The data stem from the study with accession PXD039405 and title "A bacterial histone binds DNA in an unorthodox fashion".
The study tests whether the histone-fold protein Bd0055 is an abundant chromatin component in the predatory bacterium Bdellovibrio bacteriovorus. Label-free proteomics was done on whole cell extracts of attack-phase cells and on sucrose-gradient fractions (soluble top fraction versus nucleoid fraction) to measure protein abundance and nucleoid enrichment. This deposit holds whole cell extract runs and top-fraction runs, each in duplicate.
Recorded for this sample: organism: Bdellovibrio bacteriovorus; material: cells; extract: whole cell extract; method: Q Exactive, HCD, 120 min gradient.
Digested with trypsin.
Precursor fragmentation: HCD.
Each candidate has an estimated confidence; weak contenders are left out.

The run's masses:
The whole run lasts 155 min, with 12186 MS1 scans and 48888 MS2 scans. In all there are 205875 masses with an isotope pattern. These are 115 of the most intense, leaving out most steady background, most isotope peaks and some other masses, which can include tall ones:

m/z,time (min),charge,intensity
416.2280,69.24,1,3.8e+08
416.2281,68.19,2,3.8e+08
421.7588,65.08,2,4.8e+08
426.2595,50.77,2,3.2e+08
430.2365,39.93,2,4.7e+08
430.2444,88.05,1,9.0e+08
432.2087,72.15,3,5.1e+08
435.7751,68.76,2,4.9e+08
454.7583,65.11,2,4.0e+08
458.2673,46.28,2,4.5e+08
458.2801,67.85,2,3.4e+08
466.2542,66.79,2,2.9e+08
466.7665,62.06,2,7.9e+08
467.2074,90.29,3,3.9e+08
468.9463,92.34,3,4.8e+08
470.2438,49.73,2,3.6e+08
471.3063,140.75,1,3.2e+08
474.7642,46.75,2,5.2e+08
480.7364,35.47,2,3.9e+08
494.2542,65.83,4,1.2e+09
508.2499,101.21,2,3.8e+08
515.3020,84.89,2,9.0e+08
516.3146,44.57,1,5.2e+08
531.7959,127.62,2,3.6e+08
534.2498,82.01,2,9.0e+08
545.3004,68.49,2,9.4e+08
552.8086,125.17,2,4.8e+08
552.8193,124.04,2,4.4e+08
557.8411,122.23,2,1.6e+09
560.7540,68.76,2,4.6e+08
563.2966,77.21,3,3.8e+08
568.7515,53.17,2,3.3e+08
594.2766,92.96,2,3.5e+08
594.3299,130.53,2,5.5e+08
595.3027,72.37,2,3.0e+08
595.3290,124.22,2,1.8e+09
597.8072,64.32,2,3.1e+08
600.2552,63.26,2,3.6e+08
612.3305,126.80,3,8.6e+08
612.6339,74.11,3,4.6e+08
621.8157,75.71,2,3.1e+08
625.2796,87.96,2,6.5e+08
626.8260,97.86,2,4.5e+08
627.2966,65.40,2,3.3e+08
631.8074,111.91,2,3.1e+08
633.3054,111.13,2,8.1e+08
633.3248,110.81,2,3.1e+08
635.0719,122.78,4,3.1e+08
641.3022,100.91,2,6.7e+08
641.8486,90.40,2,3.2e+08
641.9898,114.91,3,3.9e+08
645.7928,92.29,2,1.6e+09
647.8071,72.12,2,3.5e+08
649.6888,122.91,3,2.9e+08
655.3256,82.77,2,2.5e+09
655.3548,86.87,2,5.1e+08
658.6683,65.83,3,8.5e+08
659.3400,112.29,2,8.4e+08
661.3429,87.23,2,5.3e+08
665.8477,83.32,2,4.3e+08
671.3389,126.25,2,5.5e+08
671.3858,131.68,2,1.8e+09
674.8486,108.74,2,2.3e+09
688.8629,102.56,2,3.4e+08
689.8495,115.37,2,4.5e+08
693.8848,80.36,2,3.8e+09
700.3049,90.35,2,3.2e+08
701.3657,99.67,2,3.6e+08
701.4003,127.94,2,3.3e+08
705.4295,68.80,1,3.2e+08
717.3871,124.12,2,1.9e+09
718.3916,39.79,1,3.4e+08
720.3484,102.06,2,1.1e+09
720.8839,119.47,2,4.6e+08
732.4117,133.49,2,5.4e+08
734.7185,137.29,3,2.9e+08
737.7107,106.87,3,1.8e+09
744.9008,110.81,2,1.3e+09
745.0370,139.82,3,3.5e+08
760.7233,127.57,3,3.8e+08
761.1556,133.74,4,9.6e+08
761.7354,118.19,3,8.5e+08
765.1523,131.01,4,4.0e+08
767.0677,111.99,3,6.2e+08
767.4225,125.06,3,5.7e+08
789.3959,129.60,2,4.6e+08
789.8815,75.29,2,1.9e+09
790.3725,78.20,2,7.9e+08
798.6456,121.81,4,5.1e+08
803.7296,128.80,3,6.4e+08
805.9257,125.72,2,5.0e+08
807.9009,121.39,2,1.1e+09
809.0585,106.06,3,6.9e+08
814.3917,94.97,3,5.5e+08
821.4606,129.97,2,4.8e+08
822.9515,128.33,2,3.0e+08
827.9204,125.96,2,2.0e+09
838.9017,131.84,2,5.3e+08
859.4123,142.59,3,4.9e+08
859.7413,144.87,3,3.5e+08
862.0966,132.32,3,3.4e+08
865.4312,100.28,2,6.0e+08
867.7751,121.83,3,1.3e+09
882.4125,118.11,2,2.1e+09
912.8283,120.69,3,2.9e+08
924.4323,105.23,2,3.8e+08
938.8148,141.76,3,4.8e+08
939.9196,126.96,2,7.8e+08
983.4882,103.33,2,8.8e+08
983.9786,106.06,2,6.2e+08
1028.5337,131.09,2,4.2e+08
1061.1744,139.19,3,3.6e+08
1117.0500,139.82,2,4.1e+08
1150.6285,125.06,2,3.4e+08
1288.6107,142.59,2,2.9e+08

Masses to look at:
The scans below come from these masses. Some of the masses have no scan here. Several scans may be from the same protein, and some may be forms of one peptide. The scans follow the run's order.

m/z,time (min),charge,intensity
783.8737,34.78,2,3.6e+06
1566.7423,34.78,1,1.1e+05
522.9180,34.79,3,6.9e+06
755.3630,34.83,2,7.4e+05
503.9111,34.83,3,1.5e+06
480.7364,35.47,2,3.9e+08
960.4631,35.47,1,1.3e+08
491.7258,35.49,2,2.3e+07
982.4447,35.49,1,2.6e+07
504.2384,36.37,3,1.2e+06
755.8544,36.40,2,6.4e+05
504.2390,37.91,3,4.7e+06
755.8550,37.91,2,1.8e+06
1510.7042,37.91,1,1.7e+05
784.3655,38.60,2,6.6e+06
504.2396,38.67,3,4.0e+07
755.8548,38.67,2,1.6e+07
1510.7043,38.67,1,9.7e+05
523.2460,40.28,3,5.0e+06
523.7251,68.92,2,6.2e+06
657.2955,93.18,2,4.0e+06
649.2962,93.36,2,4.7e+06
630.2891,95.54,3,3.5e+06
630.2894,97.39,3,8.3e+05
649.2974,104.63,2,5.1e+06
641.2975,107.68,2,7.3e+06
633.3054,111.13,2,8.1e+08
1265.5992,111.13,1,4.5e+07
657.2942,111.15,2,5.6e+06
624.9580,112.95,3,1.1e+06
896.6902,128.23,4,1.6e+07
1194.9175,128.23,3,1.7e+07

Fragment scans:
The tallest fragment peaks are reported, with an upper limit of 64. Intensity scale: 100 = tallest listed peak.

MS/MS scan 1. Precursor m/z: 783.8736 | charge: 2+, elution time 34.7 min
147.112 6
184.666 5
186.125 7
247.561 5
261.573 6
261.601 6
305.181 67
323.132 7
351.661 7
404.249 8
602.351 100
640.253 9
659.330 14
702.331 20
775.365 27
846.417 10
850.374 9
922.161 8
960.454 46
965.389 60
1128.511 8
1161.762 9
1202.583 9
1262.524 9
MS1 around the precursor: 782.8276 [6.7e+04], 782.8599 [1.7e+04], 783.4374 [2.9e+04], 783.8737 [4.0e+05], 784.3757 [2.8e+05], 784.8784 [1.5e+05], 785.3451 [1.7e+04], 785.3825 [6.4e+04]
Peptide candidates:
1) YSNGK(cam)NEDPTVGTK | more likely than not
Protein: Major outer membrane protein (Bd0427, Q6MQN4), if the peptide is right
Ions assigned:
mz,ion
602.351,y(6)
305.181,y(3)
965.389,b(8)
960.454,y(9)
775.365,parent-NH3++
702.331,y(13)++
846.417,y(8)
1202.583,y(11)
850.374,b(7)
404.249,y(4)
147.112,y(1)

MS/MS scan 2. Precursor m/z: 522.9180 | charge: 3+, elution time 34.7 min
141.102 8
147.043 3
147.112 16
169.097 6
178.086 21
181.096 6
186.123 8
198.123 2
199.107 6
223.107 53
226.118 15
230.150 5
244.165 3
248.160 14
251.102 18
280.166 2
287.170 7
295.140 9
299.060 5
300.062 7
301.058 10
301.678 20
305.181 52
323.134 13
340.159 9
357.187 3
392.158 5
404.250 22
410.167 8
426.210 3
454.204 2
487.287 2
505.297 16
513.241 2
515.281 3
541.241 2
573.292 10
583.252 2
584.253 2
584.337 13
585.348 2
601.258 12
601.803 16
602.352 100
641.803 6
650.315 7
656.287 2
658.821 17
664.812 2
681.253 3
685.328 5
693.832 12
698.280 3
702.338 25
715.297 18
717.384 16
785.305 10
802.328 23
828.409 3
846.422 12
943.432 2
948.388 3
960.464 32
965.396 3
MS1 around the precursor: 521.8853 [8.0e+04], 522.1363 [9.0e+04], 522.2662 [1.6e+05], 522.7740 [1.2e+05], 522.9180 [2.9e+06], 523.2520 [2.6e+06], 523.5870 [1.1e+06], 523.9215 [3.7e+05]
Peptide candidates:
1) YSNGK(cam)NEDPTVGTK | highly likely
Protein: Major outer membrane protein (Bd0427, Q6MQN4)
Ions assigned:
mz,ion
602.352,y(6)
223.107,a(2)
305.181,y(3)
960.464,y(9)
702.338,y(13)++
404.250,y(4)
301.678,y(6)++
251.102,b(2)
658.821,y(12)++
601.803,y(11)++
717.384,y(7)
147.112,y(1)
505.297,y(5)
248.160,y(2)
584.337,y(6)-H2O
846.422,y(8)
693.832,y(13)-NH3++
573.292,y(10)++
295.140,b(5)-H2O++
650.315,y(12)-NH3++
287.170,y(3)-H2O
199.107,int PT
181.096,int PT-H2O
230.150,y(2)-H2O
828.409,y(8)-H2O
357.187,int NGK(cam)
965.396,b(8)
943.432,y(9)-NH3
487.287,y(5)-H2O

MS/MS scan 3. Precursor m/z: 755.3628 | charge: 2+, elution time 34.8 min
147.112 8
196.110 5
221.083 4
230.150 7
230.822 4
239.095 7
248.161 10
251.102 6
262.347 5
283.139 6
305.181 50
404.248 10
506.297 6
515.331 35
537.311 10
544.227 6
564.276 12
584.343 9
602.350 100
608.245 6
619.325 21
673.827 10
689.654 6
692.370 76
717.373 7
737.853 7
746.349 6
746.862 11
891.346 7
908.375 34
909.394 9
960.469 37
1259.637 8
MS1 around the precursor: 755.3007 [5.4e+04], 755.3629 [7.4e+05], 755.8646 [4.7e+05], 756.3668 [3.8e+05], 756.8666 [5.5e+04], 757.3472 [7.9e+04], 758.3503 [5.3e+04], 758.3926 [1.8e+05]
Against scan 2, the neutral mass is about 57.02 Da lighter. The peaks in common include scan 2's b(2), y(1), y(2), y(3), y(4), y(6), y(7) and y(9). Shifted by that mass, divided by the ion's charge: scan 2's b(8) to 908.375, y(13)++ to 673.827.
Peptide candidates:
1) YSNGKNEDPTVGTK | almost certain
Protein: Major outer membrane protein (Bd0427, Q6MQN4)
Ions assigned:
mz,ion
602.350,y(6)
305.181,y(3)
960.469,y(9)
908.375,b(8)
746.862,parent-NH3++
404.248,y(4)
248.161,y(2)
673.827,y(13)++
584.343,y(6)-H2O
147.112,y(1)
1259.637,y(12)
717.373,y(7)
891.346,b(8)-NH3
230.150,y(2)-H2O
746.349,parent-H2O++
251.102,b(2)

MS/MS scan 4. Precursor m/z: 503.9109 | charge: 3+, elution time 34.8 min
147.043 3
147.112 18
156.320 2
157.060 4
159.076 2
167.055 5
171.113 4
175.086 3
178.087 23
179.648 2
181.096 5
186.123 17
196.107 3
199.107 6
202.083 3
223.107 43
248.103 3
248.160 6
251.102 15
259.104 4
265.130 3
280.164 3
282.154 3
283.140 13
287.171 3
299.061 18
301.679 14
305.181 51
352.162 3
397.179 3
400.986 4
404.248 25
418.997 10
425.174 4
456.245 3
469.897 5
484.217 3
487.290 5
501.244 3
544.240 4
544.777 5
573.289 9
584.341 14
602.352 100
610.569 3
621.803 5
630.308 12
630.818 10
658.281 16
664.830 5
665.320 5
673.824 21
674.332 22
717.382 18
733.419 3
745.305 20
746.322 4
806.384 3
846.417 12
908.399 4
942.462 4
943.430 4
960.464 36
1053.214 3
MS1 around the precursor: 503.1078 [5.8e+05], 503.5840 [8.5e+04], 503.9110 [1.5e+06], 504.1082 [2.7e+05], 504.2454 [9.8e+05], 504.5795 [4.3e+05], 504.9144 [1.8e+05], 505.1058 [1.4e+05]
The same neutral mass as scan 3, at another charge and at about the same time. The peaks in common include scan 3's y(1), y(2), y(3), y(4), y(6), y(7), y(9) and y(13)++.
Peptide candidates:
1) YSNGKNEDPTVGTK | almost certain
Protein: Major outer membrane protein (Bd0427, Q6MQN4)
Ions assigned:
mz,ion
602.352,y(6)
305.181,y(3)
223.107,a(2)
960.464,y(9)
404.248,y(4)
674.332,y(13)++ isotope
673.824,y(13)++
147.112,y(1)
717.382,y(7)
186.123,int GK
251.102,b(2)
584.341,y(6)-H2O
301.679,y(6)++
846.417,y(8)
630.308,y(12)++
573.289,y(11)++
248.160,y(2)
199.107,int PT
665.320,y(13)-NH3++
621.803,y(12)-NH3++
487.290,y(5)-H2O
181.096,int PT-H2O
664.830,y(13)-H2O++
544.777,y(10)++
259.104,int SNG
943.430,y(9)-NH3
942.462,y(9)-H2O
171.113,int PT-CO
456.245,int PTVGT
287.171,y(3)-H2O
397.179,b(7)++
202.083,int SN
159.076,int GT

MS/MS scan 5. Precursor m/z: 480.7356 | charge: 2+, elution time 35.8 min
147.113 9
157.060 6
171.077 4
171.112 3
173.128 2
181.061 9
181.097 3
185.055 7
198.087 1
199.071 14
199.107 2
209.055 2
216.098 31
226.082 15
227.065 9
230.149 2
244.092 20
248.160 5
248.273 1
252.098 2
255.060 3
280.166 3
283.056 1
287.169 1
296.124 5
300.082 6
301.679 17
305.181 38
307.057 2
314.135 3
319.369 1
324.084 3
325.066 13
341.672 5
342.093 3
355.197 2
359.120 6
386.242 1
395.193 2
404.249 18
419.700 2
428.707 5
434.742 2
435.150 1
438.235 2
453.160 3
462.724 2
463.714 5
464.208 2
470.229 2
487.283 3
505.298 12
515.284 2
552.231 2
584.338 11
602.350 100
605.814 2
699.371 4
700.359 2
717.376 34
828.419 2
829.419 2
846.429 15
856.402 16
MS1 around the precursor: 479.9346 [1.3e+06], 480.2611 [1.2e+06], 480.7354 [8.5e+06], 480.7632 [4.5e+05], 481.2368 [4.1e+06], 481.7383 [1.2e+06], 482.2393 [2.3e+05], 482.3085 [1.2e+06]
Compared with scan 4, this peptide measures about 549.25 Da lighter. Shared peaks include that scan's y(1), y(2), y(3), y(4), y(6), y(6)++ and y(7).
Peptide candidates:
1) NEDPTVGTK | almost certain
Protein: Major outer membrane protein (Bd0427, Q6MQN4)
Ions assigned:
mz,ion
602.350,y(6)
305.181,y(3)
717.376,y(7)
216.098,a(2)
244.092,b(2)
404.249,y(4)
301.679,y(6)++
226.082,b(2)-H2O
505.298,y(5)
584.338,y(6)-H2O
147.113,y(1)
227.065,b(2)-NH3
359.120,b(3)
248.160,y(2)
296.124,int DPT-H2O
699.371,y(7)-H2O
181.097,int PT-H2O
171.112,int PT-CO
487.283,y(5)-H2O
314.135,int DPT
342.093,b(3)-NH3
199.107,int PT
355.197,int PTVG
230.149,y(2)-H2O
386.242,y(4)-H2O
287.169,y(3)-H2O

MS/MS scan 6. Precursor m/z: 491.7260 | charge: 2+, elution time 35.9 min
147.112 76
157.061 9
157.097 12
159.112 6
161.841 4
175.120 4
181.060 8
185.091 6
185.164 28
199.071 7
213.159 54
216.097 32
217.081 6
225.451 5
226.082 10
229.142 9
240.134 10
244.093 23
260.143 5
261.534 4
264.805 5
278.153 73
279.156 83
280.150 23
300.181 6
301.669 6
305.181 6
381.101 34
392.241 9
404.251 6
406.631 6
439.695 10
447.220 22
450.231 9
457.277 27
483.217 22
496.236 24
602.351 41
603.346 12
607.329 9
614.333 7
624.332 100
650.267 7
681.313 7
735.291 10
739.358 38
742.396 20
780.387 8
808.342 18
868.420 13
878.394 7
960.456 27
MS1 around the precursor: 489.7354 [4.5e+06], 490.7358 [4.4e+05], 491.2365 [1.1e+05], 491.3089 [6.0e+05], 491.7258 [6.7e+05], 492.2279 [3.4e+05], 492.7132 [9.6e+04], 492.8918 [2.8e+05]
Compared with scan 5, the neutral mass is about 21.98 Da heavier. The peaks in common include that scan's b(2), y(1), y(3), y(4) and y(6). Shifted by that mass: that scan's b(3) to 381.101, y(7) to 739.358.
Peptide candidates:
1) NEDPTVGTK + a sodium ion in place of a proton (+21.982 Da) (site open) | highly likely
Protein: Major outer membrane protein (Bd0427, Q6MQN4)
Ions assigned:
mz,ion
147.112,y(1)
602.351,y(6)
739.358,y(7)
381.101,b(3)
216.097,a(2)
244.093,b(2)
483.217,parent-NH3++
226.082,b(2)-H2O
735.291,b(7)
404.251,y(4)
305.181,y(3)

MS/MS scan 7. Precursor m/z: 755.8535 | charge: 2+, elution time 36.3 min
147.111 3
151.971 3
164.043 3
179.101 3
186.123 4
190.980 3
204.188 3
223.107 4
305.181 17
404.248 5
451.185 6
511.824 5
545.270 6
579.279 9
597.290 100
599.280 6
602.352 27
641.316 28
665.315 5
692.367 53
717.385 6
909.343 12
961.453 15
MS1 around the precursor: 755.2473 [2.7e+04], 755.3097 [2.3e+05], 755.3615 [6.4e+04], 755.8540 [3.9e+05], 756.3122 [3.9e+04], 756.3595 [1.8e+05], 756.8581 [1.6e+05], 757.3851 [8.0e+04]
Against scan 3, this peptide measures about 0.98 Da heavier. Recurring here: that scan's y(1), y(3), y(4), y(6) and y(7). Shifted by that mass: scan 3's b(8) to 909.343, y(9) to 961.453.
Peptide candidates:
1) YSNGKN(deam)EDPTVGTK | more likely than not
2) YSN(deam)GKNEDPTVGTK | less likely
Same sequence; the site is what is uncertain.
Protein: Major outer membrane protein (Bd0427, Q6MQN4)
Ions assigned under the best match:
mz,ion
602.352,y(6)
305.181,y(3)
961.453,y(9)
909.343,b(8)
545.270,y(10)++
717.385,y(7)
404.248,y(4)
665.315,y(13)-H2O++
223.107,a(2)
147.111,y(1)

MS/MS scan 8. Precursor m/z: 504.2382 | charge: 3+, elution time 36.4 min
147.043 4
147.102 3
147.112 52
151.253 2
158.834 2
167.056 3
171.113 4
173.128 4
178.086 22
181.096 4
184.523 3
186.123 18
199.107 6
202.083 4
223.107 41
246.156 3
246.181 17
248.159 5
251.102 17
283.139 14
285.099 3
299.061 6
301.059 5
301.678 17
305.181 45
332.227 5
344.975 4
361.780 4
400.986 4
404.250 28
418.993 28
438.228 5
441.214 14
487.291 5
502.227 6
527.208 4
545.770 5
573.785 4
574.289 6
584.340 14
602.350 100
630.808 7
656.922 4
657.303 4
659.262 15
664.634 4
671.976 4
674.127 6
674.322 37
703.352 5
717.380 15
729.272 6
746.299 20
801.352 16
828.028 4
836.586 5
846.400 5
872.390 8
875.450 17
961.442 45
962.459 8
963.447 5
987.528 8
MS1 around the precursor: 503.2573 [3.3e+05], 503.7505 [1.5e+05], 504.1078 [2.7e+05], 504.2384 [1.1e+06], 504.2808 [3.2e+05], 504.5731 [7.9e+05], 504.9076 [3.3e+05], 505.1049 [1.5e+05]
Against scan 3, the neutral mass is about 0.98 Da heavier. Shared peaks include that scan's b(2), y(1), y(2), y(3), y(4), y(6) and y(7). Moved by the same mass, divided by the ion's charge: scan 3's y(9) to 961.442, y(13)++ to 674.322.
Peptide candidates:
1) YSNGKN(deam)EDPTVGTK | highly likely
Protein: Major outer membrane protein (Bd0427, Q6MQN4)
Ions assigned:
mz,ion
602.350,y(6)
147.112,y(1)
961.442,y(9)
305.181,y(3)
223.107,a(2)
674.322,y(13)++
404.250,y(4)
186.123,int GK
301.678,y(6)++
251.102,b(2)
717.380,y(7)
584.340,y(6)-H2O
630.808,y(12)++
199.107,int PT
574.289,y(11)++ isotope
487.291,y(5)-H2O
248.159,y(2)
573.785,y(11)++
202.083,int SN
181.096,int PT-H2O
171.113,int PT-CO

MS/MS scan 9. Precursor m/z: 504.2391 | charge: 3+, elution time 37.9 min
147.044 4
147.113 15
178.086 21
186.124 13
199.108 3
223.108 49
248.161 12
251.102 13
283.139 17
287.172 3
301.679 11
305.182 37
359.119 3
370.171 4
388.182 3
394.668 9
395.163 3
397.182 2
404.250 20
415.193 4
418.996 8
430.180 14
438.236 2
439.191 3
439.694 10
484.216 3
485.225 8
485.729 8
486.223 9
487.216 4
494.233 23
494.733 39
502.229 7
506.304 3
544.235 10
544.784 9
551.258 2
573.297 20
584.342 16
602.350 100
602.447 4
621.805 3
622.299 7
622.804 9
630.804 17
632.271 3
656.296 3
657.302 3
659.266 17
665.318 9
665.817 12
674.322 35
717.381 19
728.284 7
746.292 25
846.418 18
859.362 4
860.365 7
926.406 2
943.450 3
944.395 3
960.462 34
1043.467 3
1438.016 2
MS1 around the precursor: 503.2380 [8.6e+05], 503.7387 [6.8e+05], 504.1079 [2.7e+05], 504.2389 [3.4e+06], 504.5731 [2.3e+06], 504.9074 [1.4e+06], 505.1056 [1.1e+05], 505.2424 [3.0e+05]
Same precursor as scan 8, but 2 min later. A modification may sit on another residue here, which would move the fragments between the two sites. Recurring here: scan 8's y(2), y(3), y(4), y(6), y(6)++, y(7), y(12)++ and y(13)++.
Peptide candidates:
1) YSN(deam)GKNEDPTVGTK | almost certain
Protein: Major outer membrane protein (Bd0427, Q6MQN4)
Ions assigned:
mz,ion
602.350,y(6)
223.108,a(2)
305.182,y(3)
674.322,y(13)++
960.462,y(9)
404.250,y(4)
573.297,y(11)++
717.381,y(7)
846.418,y(8)
630.804,y(12)++
584.342,y(6)-H2O
147.113,y(1)
186.124,int GK
251.102,b(2)
248.161,y(2)
665.817,y(13)-NH3++
301.679,y(6)++
665.318,y(13)-H2O++
622.804,y(12)-NH3++ isotope
544.784,y(10)++
622.299,y(12)-NH3++
487.216,int KNED
415.193,y(8)-NH3++
199.108,int PT
621.805,y(12)-H2O++
943.450,y(9)-NH3
287.172,y(3)-H2O
359.119,int NED
632.271,b(12)++
388.182,int SN(deam)GK

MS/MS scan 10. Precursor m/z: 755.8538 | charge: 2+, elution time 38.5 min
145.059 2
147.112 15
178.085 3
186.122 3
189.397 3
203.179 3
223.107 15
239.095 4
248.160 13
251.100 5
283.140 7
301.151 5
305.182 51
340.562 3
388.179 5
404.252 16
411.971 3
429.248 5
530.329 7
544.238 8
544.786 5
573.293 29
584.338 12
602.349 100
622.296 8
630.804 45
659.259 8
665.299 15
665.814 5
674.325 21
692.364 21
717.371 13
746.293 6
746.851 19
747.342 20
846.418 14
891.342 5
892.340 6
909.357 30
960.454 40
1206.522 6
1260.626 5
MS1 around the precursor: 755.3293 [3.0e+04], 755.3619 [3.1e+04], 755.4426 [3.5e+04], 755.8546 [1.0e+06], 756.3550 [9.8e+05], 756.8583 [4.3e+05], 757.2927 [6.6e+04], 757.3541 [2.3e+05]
Same neutral mass as scan 8, at another charge, but 2 min later. A modification may sit on another residue here, which would move the fragments between the two sites. The peaks in common include scan 8's y(1), y(2), y(3), y(4), y(6), y(7), y(12)++ and y(13)++.
Peptide candidates:
1) YSN(deam)GKNEDPTVGTK | almost certain
Protein: Major outer membrane protein (Bd0427, Q6MQN4)
Ions assigned:
mz,ion
602.349,y(6)
305.182,y(3)
630.804,y(12)++
960.454,y(9)
909.357,b(8)
573.293,y(11)++
674.325,y(13)++
747.342,parent-NH3++
746.851,parent-H2O++
404.252,y(4)
223.107,a(2)
665.299,b(6)
147.112,y(1)
846.418,y(8)
717.371,y(7)
248.160,y(2)
584.338,y(6)-H2O
622.296,y(12)-NH3++
892.340,b(8)-NH3
1206.522,b(11)
891.342,b(8)-H2O
251.100,b(2)
301.151,int N(deam)GK
665.814,y(13)-NH3++
388.179,int SN(deam)GK
544.786,y(10)++
1260.626,y(12)
186.122,int GK

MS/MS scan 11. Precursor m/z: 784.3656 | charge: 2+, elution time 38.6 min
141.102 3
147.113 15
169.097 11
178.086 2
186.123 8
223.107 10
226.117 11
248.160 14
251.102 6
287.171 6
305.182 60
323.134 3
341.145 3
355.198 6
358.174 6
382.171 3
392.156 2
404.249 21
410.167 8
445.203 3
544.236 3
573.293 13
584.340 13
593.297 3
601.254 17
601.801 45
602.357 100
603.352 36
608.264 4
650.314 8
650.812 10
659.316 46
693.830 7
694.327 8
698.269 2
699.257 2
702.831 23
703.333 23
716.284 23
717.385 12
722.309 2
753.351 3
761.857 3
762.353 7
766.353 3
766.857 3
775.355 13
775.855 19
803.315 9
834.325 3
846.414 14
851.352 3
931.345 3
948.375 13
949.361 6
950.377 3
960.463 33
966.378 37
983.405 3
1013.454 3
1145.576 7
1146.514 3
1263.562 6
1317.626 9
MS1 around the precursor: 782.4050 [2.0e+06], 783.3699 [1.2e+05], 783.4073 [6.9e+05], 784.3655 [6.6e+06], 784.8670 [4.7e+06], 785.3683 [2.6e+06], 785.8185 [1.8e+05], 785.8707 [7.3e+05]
Peptide candidates: no peptide assigned

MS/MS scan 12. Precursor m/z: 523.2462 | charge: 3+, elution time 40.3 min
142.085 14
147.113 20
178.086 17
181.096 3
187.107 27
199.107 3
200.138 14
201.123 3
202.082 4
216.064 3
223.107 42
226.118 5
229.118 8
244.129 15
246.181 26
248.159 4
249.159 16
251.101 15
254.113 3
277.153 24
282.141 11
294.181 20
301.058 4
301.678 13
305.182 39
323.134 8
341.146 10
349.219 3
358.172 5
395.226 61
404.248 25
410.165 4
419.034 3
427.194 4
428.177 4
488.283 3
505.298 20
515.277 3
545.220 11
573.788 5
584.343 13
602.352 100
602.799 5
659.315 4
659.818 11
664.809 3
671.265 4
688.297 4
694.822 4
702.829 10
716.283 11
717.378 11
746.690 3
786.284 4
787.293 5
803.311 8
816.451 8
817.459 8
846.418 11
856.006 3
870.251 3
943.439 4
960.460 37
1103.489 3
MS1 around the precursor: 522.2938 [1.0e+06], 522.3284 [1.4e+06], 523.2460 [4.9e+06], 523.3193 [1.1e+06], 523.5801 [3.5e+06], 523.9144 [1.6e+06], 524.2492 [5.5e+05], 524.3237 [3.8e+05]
Compared with scan 2, the neutral mass is about 0.98 Da heavier. The peaks in common include scan 2's y(3), y(4), y(5), y(6), y(6)++, y(7), y(8) and y(9). Shifted by that mass, divided by the ion's charge: that scan's y(10)++ to 573.788, y(12)++ to 659.315, y(13)++ to 702.829.
Peptide candidates:
1) YSNGK(cm)NEDPTVGTK | more likely than not
Protein: Major outer membrane protein (Bd0427, Q6MQN4), if the peptide is right
Ions assigned:
mz,ion
602.352,y(6)
223.107,a(2)
305.182,y(3)
960.460,y(9)
404.248,y(4)
505.298,y(5)
147.113,y(1)
251.101,b(2)
244.129,int GK(cm)
301.678,y(6)++
584.343,y(6)-H2O
717.378,y(7)
846.418,y(8)
545.220,int K(cm)NED
702.829,y(13)++
358.172,int NGK(cm)
573.788,y(10)++
943.439,y(9)-NH3
248.159,y(2)
202.082,int SN
659.315,y(12)++
199.107,int PT
181.096,int PT-H2O
201.123,int TV

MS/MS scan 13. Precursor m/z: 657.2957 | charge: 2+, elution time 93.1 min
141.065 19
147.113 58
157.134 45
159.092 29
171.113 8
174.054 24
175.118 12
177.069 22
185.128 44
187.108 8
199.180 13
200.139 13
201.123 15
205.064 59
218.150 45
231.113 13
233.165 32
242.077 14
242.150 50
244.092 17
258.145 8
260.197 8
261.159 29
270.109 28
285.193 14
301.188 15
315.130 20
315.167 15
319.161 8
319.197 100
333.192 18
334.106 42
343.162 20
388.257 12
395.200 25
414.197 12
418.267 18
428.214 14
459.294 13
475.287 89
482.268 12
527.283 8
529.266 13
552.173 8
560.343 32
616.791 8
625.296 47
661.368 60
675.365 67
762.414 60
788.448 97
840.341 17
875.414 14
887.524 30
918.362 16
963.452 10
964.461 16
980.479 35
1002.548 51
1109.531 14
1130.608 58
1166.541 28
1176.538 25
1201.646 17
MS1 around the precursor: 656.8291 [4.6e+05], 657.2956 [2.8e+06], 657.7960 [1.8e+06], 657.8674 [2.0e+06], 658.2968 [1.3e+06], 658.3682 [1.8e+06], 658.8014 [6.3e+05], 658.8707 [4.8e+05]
Peptide candidates:
1) M(ox)GEW(diox)TWGVTAK | highly likely
Protein: Major outer membrane protein (Bd0427, Q6MQN4)
Ions assigned:
mz,ion
319.197,y(3)
475.287,y(5)
661.368,y(6)
762.414,y(7)
205.064,b(2)
147.113,y(1)
625.296,parent-CH4SO++
218.150,y(2)
334.106,b(3)
980.479,y(8)
159.092,imm. W
1166.541,y(10)
270.109,b(3)-CH4SO
177.069,a(2)
141.065,b(2)-CH4SO
418.267,y(4)
201.123,y(2)-NH3
301.188,y(3)-H2O
1109.531,y(9)
200.139,y(2)-H2O
963.452,y(8)-NH3
552.173,b(4)
258.145,int GVT

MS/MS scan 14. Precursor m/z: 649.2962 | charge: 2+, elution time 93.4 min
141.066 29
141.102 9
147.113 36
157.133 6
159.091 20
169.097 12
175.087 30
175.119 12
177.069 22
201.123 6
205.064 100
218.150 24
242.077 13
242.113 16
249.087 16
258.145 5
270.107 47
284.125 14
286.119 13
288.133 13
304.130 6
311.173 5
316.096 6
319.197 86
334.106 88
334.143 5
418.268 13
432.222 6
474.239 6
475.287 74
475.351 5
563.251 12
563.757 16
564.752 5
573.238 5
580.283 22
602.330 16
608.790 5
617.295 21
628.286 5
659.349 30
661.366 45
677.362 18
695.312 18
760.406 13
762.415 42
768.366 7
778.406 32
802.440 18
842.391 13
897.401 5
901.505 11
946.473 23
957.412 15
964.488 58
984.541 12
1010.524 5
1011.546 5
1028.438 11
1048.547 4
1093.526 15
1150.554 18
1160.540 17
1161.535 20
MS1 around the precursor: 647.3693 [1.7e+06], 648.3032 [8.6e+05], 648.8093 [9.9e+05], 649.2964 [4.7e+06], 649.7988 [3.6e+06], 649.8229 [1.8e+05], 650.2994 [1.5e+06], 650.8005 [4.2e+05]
Relative to scan 13, this peptide measures about 16.00 Da lighter. Shared peaks include scan 13's b(3), y(1), y(2), y(3), y(4), y(5), y(6) and y(7). Moved by the same mass: scan 13's y(8) to 964.488, y(9) to 1093.526, y(10) to 1150.554.
Peptide candidates:
1) M(ox)GEW(ox)TWGVTAK | about even
2) M(ox)GEWTW(ox)GVTAK | less likely
Same sequence; the site is what is uncertain.
Protein: Major outer membrane protein (Bd0427, Q6MQN4), if the peptide is right
Ions assigned under the best match:
mz,ion
205.064,b(2)
334.106,b(3)
319.197,y(3)
475.287,y(5)
964.488,y(8)
270.107,b(3)-CH4SO
661.366,y(6)
762.415,y(7)
147.113,y(1)
141.066,b(2)-CH4SO
218.150,y(2)
946.473,y(8)-H2O
177.069,a(2)
617.295,parent-CH4SO++
159.091,imm. W
1150.554,y(10)
1093.526,y(9)
286.119,int W(ox)T-H2O
418.268,y(4)
288.133,int TW
316.096,b(3)-H2O
304.130,int W(ox)T
474.239,y(8)-NH3++
201.123,y(2)-NH3
258.145,int GVT

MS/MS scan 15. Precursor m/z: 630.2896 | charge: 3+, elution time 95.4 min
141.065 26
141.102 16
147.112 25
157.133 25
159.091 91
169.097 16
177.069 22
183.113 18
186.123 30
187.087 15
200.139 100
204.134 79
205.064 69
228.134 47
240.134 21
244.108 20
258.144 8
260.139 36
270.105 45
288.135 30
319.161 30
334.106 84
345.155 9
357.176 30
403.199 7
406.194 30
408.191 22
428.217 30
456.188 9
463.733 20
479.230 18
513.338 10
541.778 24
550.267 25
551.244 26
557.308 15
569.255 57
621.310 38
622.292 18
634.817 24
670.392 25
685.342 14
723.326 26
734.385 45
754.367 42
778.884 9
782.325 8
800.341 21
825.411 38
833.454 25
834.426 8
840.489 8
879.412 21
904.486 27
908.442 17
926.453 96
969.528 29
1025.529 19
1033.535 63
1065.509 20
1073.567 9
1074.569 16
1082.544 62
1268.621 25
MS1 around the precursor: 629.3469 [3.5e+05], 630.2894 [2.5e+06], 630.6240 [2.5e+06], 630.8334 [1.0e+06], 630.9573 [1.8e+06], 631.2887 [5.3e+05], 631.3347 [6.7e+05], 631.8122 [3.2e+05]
Against scan 13, the neutral mass is about 575.27 Da heavier. Shared peaks include that scan's b(2), b(3) and y(1).
Peptide candidates:
1) M(ox)GEWTWGVTAK(cm)YSNGK | more likely than not
Protein: Major outer membrane protein (Bd0427, Q6MQN4), if the peptide is right
Ions assigned:
mz,ion
926.453,y(8)
159.091,imm. W
334.106,b(3)
204.134,y(2)
205.064,b(2)
1082.544,y(10)
270.105,b(3)-CH4SO
754.367,y(6)
825.411,y(7)
260.139,int WT-CO
288.135,int WT
186.123,y(2)-H2O
551.244,y(5)-NH3
141.065,b(2)-CH4SO
550.267,y(5)-H2O
147.112,y(1)
1268.621,y(11)
634.817,y(11)++
541.778,y(10)++
177.069,a(2)
800.341,b(7)-CH4SO
244.108,int WG
463.733,y(8)++
1065.509,y(10)-NH3
1025.529,y(9)
908.442,y(8)-H2O
685.342,y(12)++
345.155,int TWG
456.188,b(4)-CH4SO
258.144,int AK(cm)

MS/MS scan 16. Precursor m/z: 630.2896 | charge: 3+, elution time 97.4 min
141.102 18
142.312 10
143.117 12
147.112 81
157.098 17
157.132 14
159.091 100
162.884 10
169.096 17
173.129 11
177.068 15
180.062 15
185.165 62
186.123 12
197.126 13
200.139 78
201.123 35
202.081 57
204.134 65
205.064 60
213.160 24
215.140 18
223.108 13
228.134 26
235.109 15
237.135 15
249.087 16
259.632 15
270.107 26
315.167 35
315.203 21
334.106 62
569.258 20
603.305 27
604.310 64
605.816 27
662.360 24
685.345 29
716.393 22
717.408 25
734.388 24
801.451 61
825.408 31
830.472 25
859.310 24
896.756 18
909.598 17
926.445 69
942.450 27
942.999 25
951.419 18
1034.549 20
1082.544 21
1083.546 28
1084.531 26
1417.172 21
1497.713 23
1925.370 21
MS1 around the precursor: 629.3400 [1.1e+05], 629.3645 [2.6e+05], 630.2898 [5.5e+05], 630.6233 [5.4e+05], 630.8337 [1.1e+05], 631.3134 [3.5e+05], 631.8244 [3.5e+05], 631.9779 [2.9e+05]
Relative to scan 13, this peptide measures about 575.27 Da heavier. The peaks in common include that scan's b(2), b(3) and y(1).
Peptide candidates:
1) M(ox)GEWTWGVTAK(cm)YSNGK | more likely than not
Protein: Major outer membrane protein (Bd0427, Q6MQN4), if the peptide is right
Ions assigned:
mz,ion
159.091,imm. W
147.112,y(1)
204.134,y(2)
334.106,b(3)
205.064,b(2)
825.408,y(7)
685.345,y(12)++
1083.546,y(10) isotope
270.107,b(3)-CH4SO
1082.544,y(10)
177.068,a(2)
186.123,y(2)-H2O

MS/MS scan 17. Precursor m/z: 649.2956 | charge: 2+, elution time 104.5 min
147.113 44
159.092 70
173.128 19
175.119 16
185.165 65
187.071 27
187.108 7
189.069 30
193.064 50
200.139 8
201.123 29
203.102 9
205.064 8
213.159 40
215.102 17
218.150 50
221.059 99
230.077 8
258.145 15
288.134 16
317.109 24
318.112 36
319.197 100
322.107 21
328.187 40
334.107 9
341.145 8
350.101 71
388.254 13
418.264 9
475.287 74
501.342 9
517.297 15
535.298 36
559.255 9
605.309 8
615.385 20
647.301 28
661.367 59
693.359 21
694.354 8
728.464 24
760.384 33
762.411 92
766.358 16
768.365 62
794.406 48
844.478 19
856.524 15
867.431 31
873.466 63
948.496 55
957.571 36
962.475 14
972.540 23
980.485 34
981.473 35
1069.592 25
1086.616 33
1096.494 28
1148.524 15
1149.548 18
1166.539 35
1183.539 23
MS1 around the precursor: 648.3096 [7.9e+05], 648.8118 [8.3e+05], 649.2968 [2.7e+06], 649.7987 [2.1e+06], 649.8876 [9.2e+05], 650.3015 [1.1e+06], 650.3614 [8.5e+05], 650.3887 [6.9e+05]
Against scan 13, this peptide measures about 16.00 Da lighter. The peaks in common include that scan's y(2), y(3), y(4), y(5), y(6), y(7), y(8) and y(10). Shifted by that mass: scan 13's b(2) to 189.069, b(3) to 318.112.
Peptide candidates:
1) MGEW(diox)TWGVTAK | more likely than not
2) MGEWTW(diox)GVTAK | less likely
Same sequence; the site is what is uncertain.
Protein: Major outer membrane protein (Bd0427, Q6MQN4), if the peptide is right
Ions assigned under the best match:
mz,ion
319.197,y(3)
762.411,y(7)
475.287,y(5)
159.092,imm. W
661.367,y(6)
218.150,y(2)
147.113,y(1)
318.112,b(3)
1166.539,y(10)
980.485,y(8)
189.069,b(2)
201.123,y(2)-NH3
258.145,int GVT
1148.524,y(10)-H2O
962.475,y(8)-H2O
418.264,y(4)
200.139,y(2)-H2O

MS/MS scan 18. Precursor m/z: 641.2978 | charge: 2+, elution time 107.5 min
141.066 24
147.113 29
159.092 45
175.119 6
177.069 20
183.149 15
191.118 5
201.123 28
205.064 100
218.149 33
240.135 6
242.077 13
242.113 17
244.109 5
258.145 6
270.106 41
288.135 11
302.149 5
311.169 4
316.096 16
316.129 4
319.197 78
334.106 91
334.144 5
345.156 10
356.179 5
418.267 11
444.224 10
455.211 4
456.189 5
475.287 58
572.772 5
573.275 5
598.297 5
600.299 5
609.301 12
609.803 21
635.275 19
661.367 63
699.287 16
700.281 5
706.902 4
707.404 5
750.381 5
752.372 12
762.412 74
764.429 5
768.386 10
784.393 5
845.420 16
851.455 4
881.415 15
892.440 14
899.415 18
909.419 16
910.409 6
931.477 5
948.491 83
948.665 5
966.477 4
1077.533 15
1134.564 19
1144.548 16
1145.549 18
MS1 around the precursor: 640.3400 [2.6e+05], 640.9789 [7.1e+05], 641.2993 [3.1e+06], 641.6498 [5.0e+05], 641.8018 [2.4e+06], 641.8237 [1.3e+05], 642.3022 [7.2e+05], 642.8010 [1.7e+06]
Relative to scan 13, the neutral mass is about 32.00 Da lighter. Shared peaks include that scan's b(3), y(1), y(2), y(3), y(4), y(5), y(6) and y(7). Shifted by that mass: scan 13's y(8) to 948.491, y(9) to 1077.533, y(10) to 1134.564.
Peptide candidates:
1) M(ox)GEWTWGVTAK | almost certain
Protein: Major outer membrane protein (Bd0427, Q6MQN4)
Ions assigned:
mz,ion
205.064,b(2)
334.106,b(3)
948.491,y(8)
319.197,y(3)
762.412,y(7)
661.367,y(6)
475.287,y(5)
159.092,imm. W
270.106,b(3)-CH4SO
218.149,y(2)
147.113,y(1)
201.123,y(2)-NH3
141.066,b(2)-CH4SO
177.069,a(2)
1134.564,y(10)
316.096,b(3)-H2O
1077.533,y(9)
609.301,parent-CH4SO++
418.267,y(4)
288.135,int WT
345.156,int TWG
444.224,int TWGV
258.145,int GVT
240.135,int GVT-H2O
931.477,y(8)-NH3
456.189,b(4)-CH4SO
244.109,int WG
316.129,int EW

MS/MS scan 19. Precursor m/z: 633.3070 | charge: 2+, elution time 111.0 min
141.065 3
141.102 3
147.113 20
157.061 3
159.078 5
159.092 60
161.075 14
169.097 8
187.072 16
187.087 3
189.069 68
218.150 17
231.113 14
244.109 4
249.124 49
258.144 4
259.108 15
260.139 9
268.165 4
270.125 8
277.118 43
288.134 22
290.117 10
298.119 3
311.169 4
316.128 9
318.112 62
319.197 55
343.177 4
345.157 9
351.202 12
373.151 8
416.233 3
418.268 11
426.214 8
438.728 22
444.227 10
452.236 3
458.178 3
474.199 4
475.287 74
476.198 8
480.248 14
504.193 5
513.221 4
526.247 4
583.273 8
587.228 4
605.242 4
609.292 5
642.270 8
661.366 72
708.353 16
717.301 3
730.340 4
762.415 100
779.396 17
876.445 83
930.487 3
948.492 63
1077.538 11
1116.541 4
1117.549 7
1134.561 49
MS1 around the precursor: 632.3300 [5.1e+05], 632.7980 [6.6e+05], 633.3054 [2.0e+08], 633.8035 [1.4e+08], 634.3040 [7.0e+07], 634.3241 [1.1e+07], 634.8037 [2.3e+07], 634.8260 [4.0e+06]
Against scan 18, the neutral mass is about 15.98 Da lighter. Recurring here: that scan's y(3), y(4), y(5), y(6), y(7), y(8), y(9) and y(10).
Peptide candidates:
1) MGEWTWGVTAK | highly likely
Protein: Major outer membrane protein (Bd0427, Q6MQN4)
Ions assigned:
mz,ion
762.415,y(7)
475.287,y(5)
661.366,y(6)
189.069,b(2)
948.492,y(8)
318.112,b(3)
159.092,imm. W
319.197,y(3)
1134.561,y(10)
288.134,int WT
147.113,y(1)
218.150,y(2)
187.072,int GE
161.075,a(2)
1077.538,y(9)
418.268,y(4)
444.227,int TWGV
290.117,a(3)
345.157,int TWG
316.128,int EW
260.139,int WT-CO
270.125,int WT-H2O
373.151,int GEW
476.198,a(4)
159.078,int GE-CO
504.193,b(4)
244.109,int WG
1116.541,y(10)-H2O
474.199,int GEWT
258.144,int GVT
605.242,b(5)
587.228,b(5)-H2O
343.177,int WGV
298.119,int EW-H2O
930.487,y(8)-H2O
Likely interfering peptide: EFIPAVEEGFK (2+, m/z 633.33): b(2) 277.118, y(3) 351.202, y(4) 480.248, y(5) 609.292, y(6) 708.353, y(7) 779.396, y(8) 876.445

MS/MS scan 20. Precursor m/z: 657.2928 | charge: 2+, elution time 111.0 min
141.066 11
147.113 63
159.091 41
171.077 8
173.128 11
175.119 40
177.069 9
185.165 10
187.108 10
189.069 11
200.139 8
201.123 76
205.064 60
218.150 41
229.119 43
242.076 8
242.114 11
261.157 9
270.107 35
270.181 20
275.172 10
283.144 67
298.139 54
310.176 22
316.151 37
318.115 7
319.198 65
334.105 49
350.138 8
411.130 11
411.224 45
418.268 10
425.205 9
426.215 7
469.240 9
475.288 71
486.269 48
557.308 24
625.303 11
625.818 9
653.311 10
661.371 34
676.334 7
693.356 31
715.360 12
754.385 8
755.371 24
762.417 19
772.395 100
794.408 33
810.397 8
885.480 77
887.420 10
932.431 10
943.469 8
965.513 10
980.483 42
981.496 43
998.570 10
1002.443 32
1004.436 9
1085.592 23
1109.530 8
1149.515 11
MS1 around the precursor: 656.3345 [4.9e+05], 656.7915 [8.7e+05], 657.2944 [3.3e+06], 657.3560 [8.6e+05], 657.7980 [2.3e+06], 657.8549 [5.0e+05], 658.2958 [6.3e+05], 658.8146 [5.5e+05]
Same precursor as scan 13, but 18 min later. A modification may sit on another residue here, which would move the fragments between the two sites. Shared peaks include scan 13's b(3), y(1), y(2), y(3), y(4), y(5), y(8) and y(9).
Peptide candidates:
1) M(ox)GEWTW(diox)GVTAK | about even
2) M(ox)GEW(diox)TWGVTAK | less likely
Same sequence; the site is what is uncertain.
Protein: Major outer membrane protein (Bd0427, Q6MQN4)
Ions assigned under the best match:
mz,ion
201.123,y(2)-NH3
475.288,y(5)
319.198,y(3)
147.113,y(1)
205.064,b(2)
334.105,b(3)
980.483,y(8)
159.091,imm. W
218.150,y(2)
270.107,b(3)-CH4SO
794.408,y(7)
693.356,y(6)
141.066,b(2)-CH4SO
1149.515,y(10)-NH3
418.268,y(4)
177.069,a(2)
200.139,y(2)-H2O
1109.530,y(9)
676.334,y(6)-NH3

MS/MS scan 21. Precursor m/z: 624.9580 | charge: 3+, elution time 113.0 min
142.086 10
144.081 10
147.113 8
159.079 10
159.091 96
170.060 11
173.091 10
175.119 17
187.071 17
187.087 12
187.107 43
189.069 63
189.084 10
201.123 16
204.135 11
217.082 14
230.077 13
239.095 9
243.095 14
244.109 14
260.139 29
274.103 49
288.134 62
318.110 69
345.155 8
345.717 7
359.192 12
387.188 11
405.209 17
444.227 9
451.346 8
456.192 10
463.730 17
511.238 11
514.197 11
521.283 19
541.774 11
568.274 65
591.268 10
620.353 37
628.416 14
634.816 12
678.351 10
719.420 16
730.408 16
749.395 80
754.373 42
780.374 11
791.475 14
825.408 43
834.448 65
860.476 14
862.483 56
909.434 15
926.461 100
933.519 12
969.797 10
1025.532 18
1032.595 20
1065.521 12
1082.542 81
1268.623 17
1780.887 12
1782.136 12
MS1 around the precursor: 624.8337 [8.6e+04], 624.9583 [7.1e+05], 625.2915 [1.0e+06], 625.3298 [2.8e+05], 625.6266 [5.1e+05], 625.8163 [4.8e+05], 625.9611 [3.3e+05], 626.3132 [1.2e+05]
Compared with scan 19, this peptide measures about 607.25 Da heavier. Recurring here: that scan's b(2), b(3) and y(1). Shifted by that mass: scan 19's y(2) to 825.408 (y(7) here), y(3) to 926.461 (y(8) here), y(4) to 1025.532 (y(9) here), y(5) to 1082.542 (y(10) here), y(6) to 1268.623 (y(11) here).
Peptide candidates:
1) MGEWTWGVTAK(cm)YSNGK | more likely than not
Protein: Major outer membrane protein (Bd0427, Q6MQN4), if the peptide is right
Ions assigned:
mz,ion
926.461,y(8)
159.091,imm. W
1082.542,y(10)
318.110,b(3)
568.274,y(5)
189.069,b(2)
288.134,int WT
187.107,y(2)-NH3
825.408,y(7)
754.373,y(6)
260.139,int WT-CO
1025.532,y(9)
187.071,int GE
1268.623,y(11)
463.730,y(8)++
405.209,y(4)
201.123,int VT
909.434,y(8)-NH3
244.109,int WG
634.816,y(11)++
1065.521,y(10)-NH3
359.192,int TAK(cm)
204.135,y(2)
541.774,y(10)++
173.091,int TA
444.227,int TWGV
345.155,int TWG
147.113,y(1)

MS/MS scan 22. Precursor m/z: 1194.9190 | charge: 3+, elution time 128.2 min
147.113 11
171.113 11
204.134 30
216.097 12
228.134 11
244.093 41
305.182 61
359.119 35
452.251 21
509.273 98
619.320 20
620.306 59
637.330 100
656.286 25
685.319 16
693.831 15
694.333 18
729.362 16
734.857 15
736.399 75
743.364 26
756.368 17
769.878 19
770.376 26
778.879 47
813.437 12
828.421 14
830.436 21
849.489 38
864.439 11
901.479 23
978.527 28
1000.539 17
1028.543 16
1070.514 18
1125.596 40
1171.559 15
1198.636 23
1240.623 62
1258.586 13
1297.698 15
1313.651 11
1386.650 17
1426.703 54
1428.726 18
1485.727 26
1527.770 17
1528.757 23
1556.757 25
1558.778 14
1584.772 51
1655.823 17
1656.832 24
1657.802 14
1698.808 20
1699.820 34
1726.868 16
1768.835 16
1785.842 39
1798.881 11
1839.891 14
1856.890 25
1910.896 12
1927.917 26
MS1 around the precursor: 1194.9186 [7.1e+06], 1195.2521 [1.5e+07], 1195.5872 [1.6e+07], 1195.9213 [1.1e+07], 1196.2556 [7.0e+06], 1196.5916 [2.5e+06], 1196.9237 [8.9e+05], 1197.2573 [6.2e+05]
Relative to scan 5, the neutral mass is about 2622.28 Da heavier. The peaks in common include that scan's b(2), b(3) and y(1).
Peptide candidates:
1) NEDPTVGTK(cam)ATSAGVAVAASNGTWDFELVQGFTGK | more likely than not
Protein: Major outer membrane protein (Bd0427, Q6MQN4), if the peptide is right
Ions assigned:
mz,ion
637.330,y(6)
509.273,y(5)
736.399,y(7)
1240.623,y(11)
305.182,y(3)
620.306,y(6)-NH3
1426.703,y(12)
1584.772,y(14)
778.879,b(16)++
244.093,b(2)
1125.596,y(10)
1785.842,y(16)
849.489,y(8)
359.119,b(3)
1699.820,y(15) isotope
204.134,y(2)
978.527,y(9)
1485.727,b(15)
1927.917,y(18)
770.376,b(16)-NH3++
743.364,b(15)++
656.286,b(6)
1556.757,b(16)
1856.890,y(17)
1656.832,b(17) isotope
1528.757,a(16)
452.251,y(4)
1698.808,y(15)
619.320,y(6)-H2O
769.878,b(16)-H2O++
1070.514,b(10)
694.333,b(14)++ isotope
1386.650,b(14)
1655.823,b(17)
1527.770,y(13)
1726.868,b(18)
1768.835,y(16)-NH3
685.319,b(14)-NH3++
693.831,b(14)++
734.857,b(15)-NH3++
1171.559,b(11)
828.421,b(17)++
1258.586,b(12)
216.097,a(2)
1910.896,y(18)-NH3
228.134,int VQ
171.113,int VA
147.113,y(1)

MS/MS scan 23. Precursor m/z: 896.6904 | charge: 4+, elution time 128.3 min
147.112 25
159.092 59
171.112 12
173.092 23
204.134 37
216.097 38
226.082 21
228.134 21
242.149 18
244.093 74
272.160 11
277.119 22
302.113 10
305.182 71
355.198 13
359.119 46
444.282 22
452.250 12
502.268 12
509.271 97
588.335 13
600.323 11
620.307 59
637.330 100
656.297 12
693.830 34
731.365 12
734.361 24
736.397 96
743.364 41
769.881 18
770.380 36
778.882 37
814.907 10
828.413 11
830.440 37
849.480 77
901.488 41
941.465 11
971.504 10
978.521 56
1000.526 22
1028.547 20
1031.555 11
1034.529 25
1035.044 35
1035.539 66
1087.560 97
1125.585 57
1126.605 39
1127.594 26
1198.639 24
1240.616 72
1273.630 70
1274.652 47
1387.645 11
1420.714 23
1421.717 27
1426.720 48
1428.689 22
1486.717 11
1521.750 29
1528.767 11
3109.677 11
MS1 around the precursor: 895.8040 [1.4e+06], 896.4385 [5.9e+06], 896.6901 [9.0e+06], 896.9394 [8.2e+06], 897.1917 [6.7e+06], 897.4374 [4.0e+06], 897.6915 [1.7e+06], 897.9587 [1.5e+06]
Peptide candidates:
1) NEDPTVGTK(cm)ATSAGVAVAASNGTWDFELVQGFTGK | less likely
Protein: Major outer membrane protein (Bd0427, Q6MQN4), if the peptide is right
Ions assigned:
mz,ion
637.330,y(6)
509.271,y(5)
736.397,y(7)
849.480,y(8)
244.093,b(2)
1240.616,y(11)
305.182,y(3)
620.307,y(6)-NH3
159.092,imm. W
1125.585,y(10)
978.521,y(9)
359.119,b(3)
216.097,a(2)
204.134,y(2)
147.112,y(1)
173.092,int AT
277.119,int FE
228.134,int VQ
226.082,b(2)-H2O
242.149,int AVA
355.198,int PTVG
171.112,int VA
452.250,y(4)
302.113,int WD

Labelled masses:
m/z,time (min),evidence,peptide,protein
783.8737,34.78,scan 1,YSNGK(cam)NEDPTVGTK (uncertain),"Major outer membrane protein (Q6MQN4), if the peptide is right"
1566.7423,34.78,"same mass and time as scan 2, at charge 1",YSNGK(cam)NEDPTVGTK,Major outer membrane protein (Q6MQN4)
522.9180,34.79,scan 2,YSNGK(cam)NEDPTVGTK,Major outer membrane protein (Q6MQN4)
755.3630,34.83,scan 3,YSNGKNEDPTVGTK,Major outer membrane protein (Q6MQN4)
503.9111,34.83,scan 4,YSNGKNEDPTVGTK,Major outer membrane protein (Q6MQN4)
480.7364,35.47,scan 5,NEDPTVGTK,Major outer membrane protein (Q6MQN4)
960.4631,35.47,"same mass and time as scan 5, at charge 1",NEDPTVGTK,Major outer membrane protein (Q6MQN4)
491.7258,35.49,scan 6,"NEDPTVGTK, carrying a sodium ion in place of a proton (+21.982 Da) at an undetermined site",Major outer membrane protein (Q6MQN4)
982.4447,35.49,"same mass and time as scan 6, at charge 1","NEDPTVGTK plus a sodium ion in place of a proton (+21.982 Da), site not determined",Major outer membrane protein (Q6MQN4)
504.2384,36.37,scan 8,YSNGKN(deam)EDPTVGTK,Major outer membrane protein (Q6MQN4)
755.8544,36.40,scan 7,YSNGKN(deam)EDPTVGTK (site uncertain),Major outer membrane protein (Q6MQN4)
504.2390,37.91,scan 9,YSN(deam)GKNEDPTVGTK,Major outer membrane protein (Q6MQN4)
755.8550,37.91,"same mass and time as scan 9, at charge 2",YSN(deam)GKNEDPTVGTK,Major outer membrane protein (Q6MQN4)
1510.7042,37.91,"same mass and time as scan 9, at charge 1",YSN(deam)GKNEDPTVGTK,Major outer membrane protein (Q6MQN4)
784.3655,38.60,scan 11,no label,-
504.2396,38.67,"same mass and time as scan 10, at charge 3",YSN(deam)GKNEDPTVGTK,Major outer membrane protein (Q6MQN4)
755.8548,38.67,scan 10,YSN(deam)GKNEDPTVGTK,Major outer membrane protein (Q6MQN4)
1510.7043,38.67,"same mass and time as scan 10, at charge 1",YSN(deam)GKNEDPTVGTK,Major outer membrane protein (Q6MQN4)
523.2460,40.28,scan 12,YSNGK(cm)NEDPTVGTK (uncertain),"Major outer membrane protein (Q6MQN4), if the peptide is right"
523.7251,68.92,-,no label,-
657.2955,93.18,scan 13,M(ox)GEW(diox)TWGVTAK,Major outer membrane protein (Q6MQN4)
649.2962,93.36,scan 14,M(ox)GEW(ox)TWGVTAK (uncertain),"Major outer membrane protein (Q6MQN4), if the peptide is right"
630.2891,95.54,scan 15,M(ox)GEWTWGVTAK(cm)YSNGK (uncertain),"Major outer membrane protein (Q6MQN4), if the peptide is right"
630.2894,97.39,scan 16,M(ox)GEWTWGVTAK(cm)YSNGK (uncertain),"Major outer membrane protein (Q6MQN4), if the peptide is right"
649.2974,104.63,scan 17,MGEW(diox)TWGVTAK (uncertain),"Major outer membrane protein (Q6MQN4), if the peptide is right"
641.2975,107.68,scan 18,M(ox)GEWTWGVTAK,Major outer membrane protein (Q6MQN4)
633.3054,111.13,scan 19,MGEWTWGVTAK,Major outer membrane protein (Q6MQN4)
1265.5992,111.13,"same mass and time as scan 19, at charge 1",MGEWTWGVTAK,Major outer membrane protein (Q6MQN4)
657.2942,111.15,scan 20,M(ox)GEWTW(diox)GVTAK (site uncertain),Major outer membrane protein (Q6MQN4)
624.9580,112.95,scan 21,MGEWTWGVTAK(cm)YSNGK (uncertain),"Major outer membrane protein (Q6MQN4), if the peptide is right"
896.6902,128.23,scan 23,NEDPTVGTK(cm)ATSAGVAVAASNGTWDFELVQGFTGK (only a guess),"Major outer membrane protein (Q6MQN4), if the peptide is right"
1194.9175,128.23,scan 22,NEDPTVGTK(cam)ATSAGVAVAASNGTWDFELVQGFTGK (uncertain),"Major outer membrane protein (Q6MQN4), if the peptide is right"

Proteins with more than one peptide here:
- Scans 2, 3, 4, 5, 6, 7, 8, 9, 10, 13, 18, 19 and 20: 3 peptides of Major outer membrane protein (Bd0427, Q6MQN4). These scans cover residues 125-149 of its 353 residues. Scans 1, 12, 14, 15, 16, 17, 21, 22 and 23 may belong here too.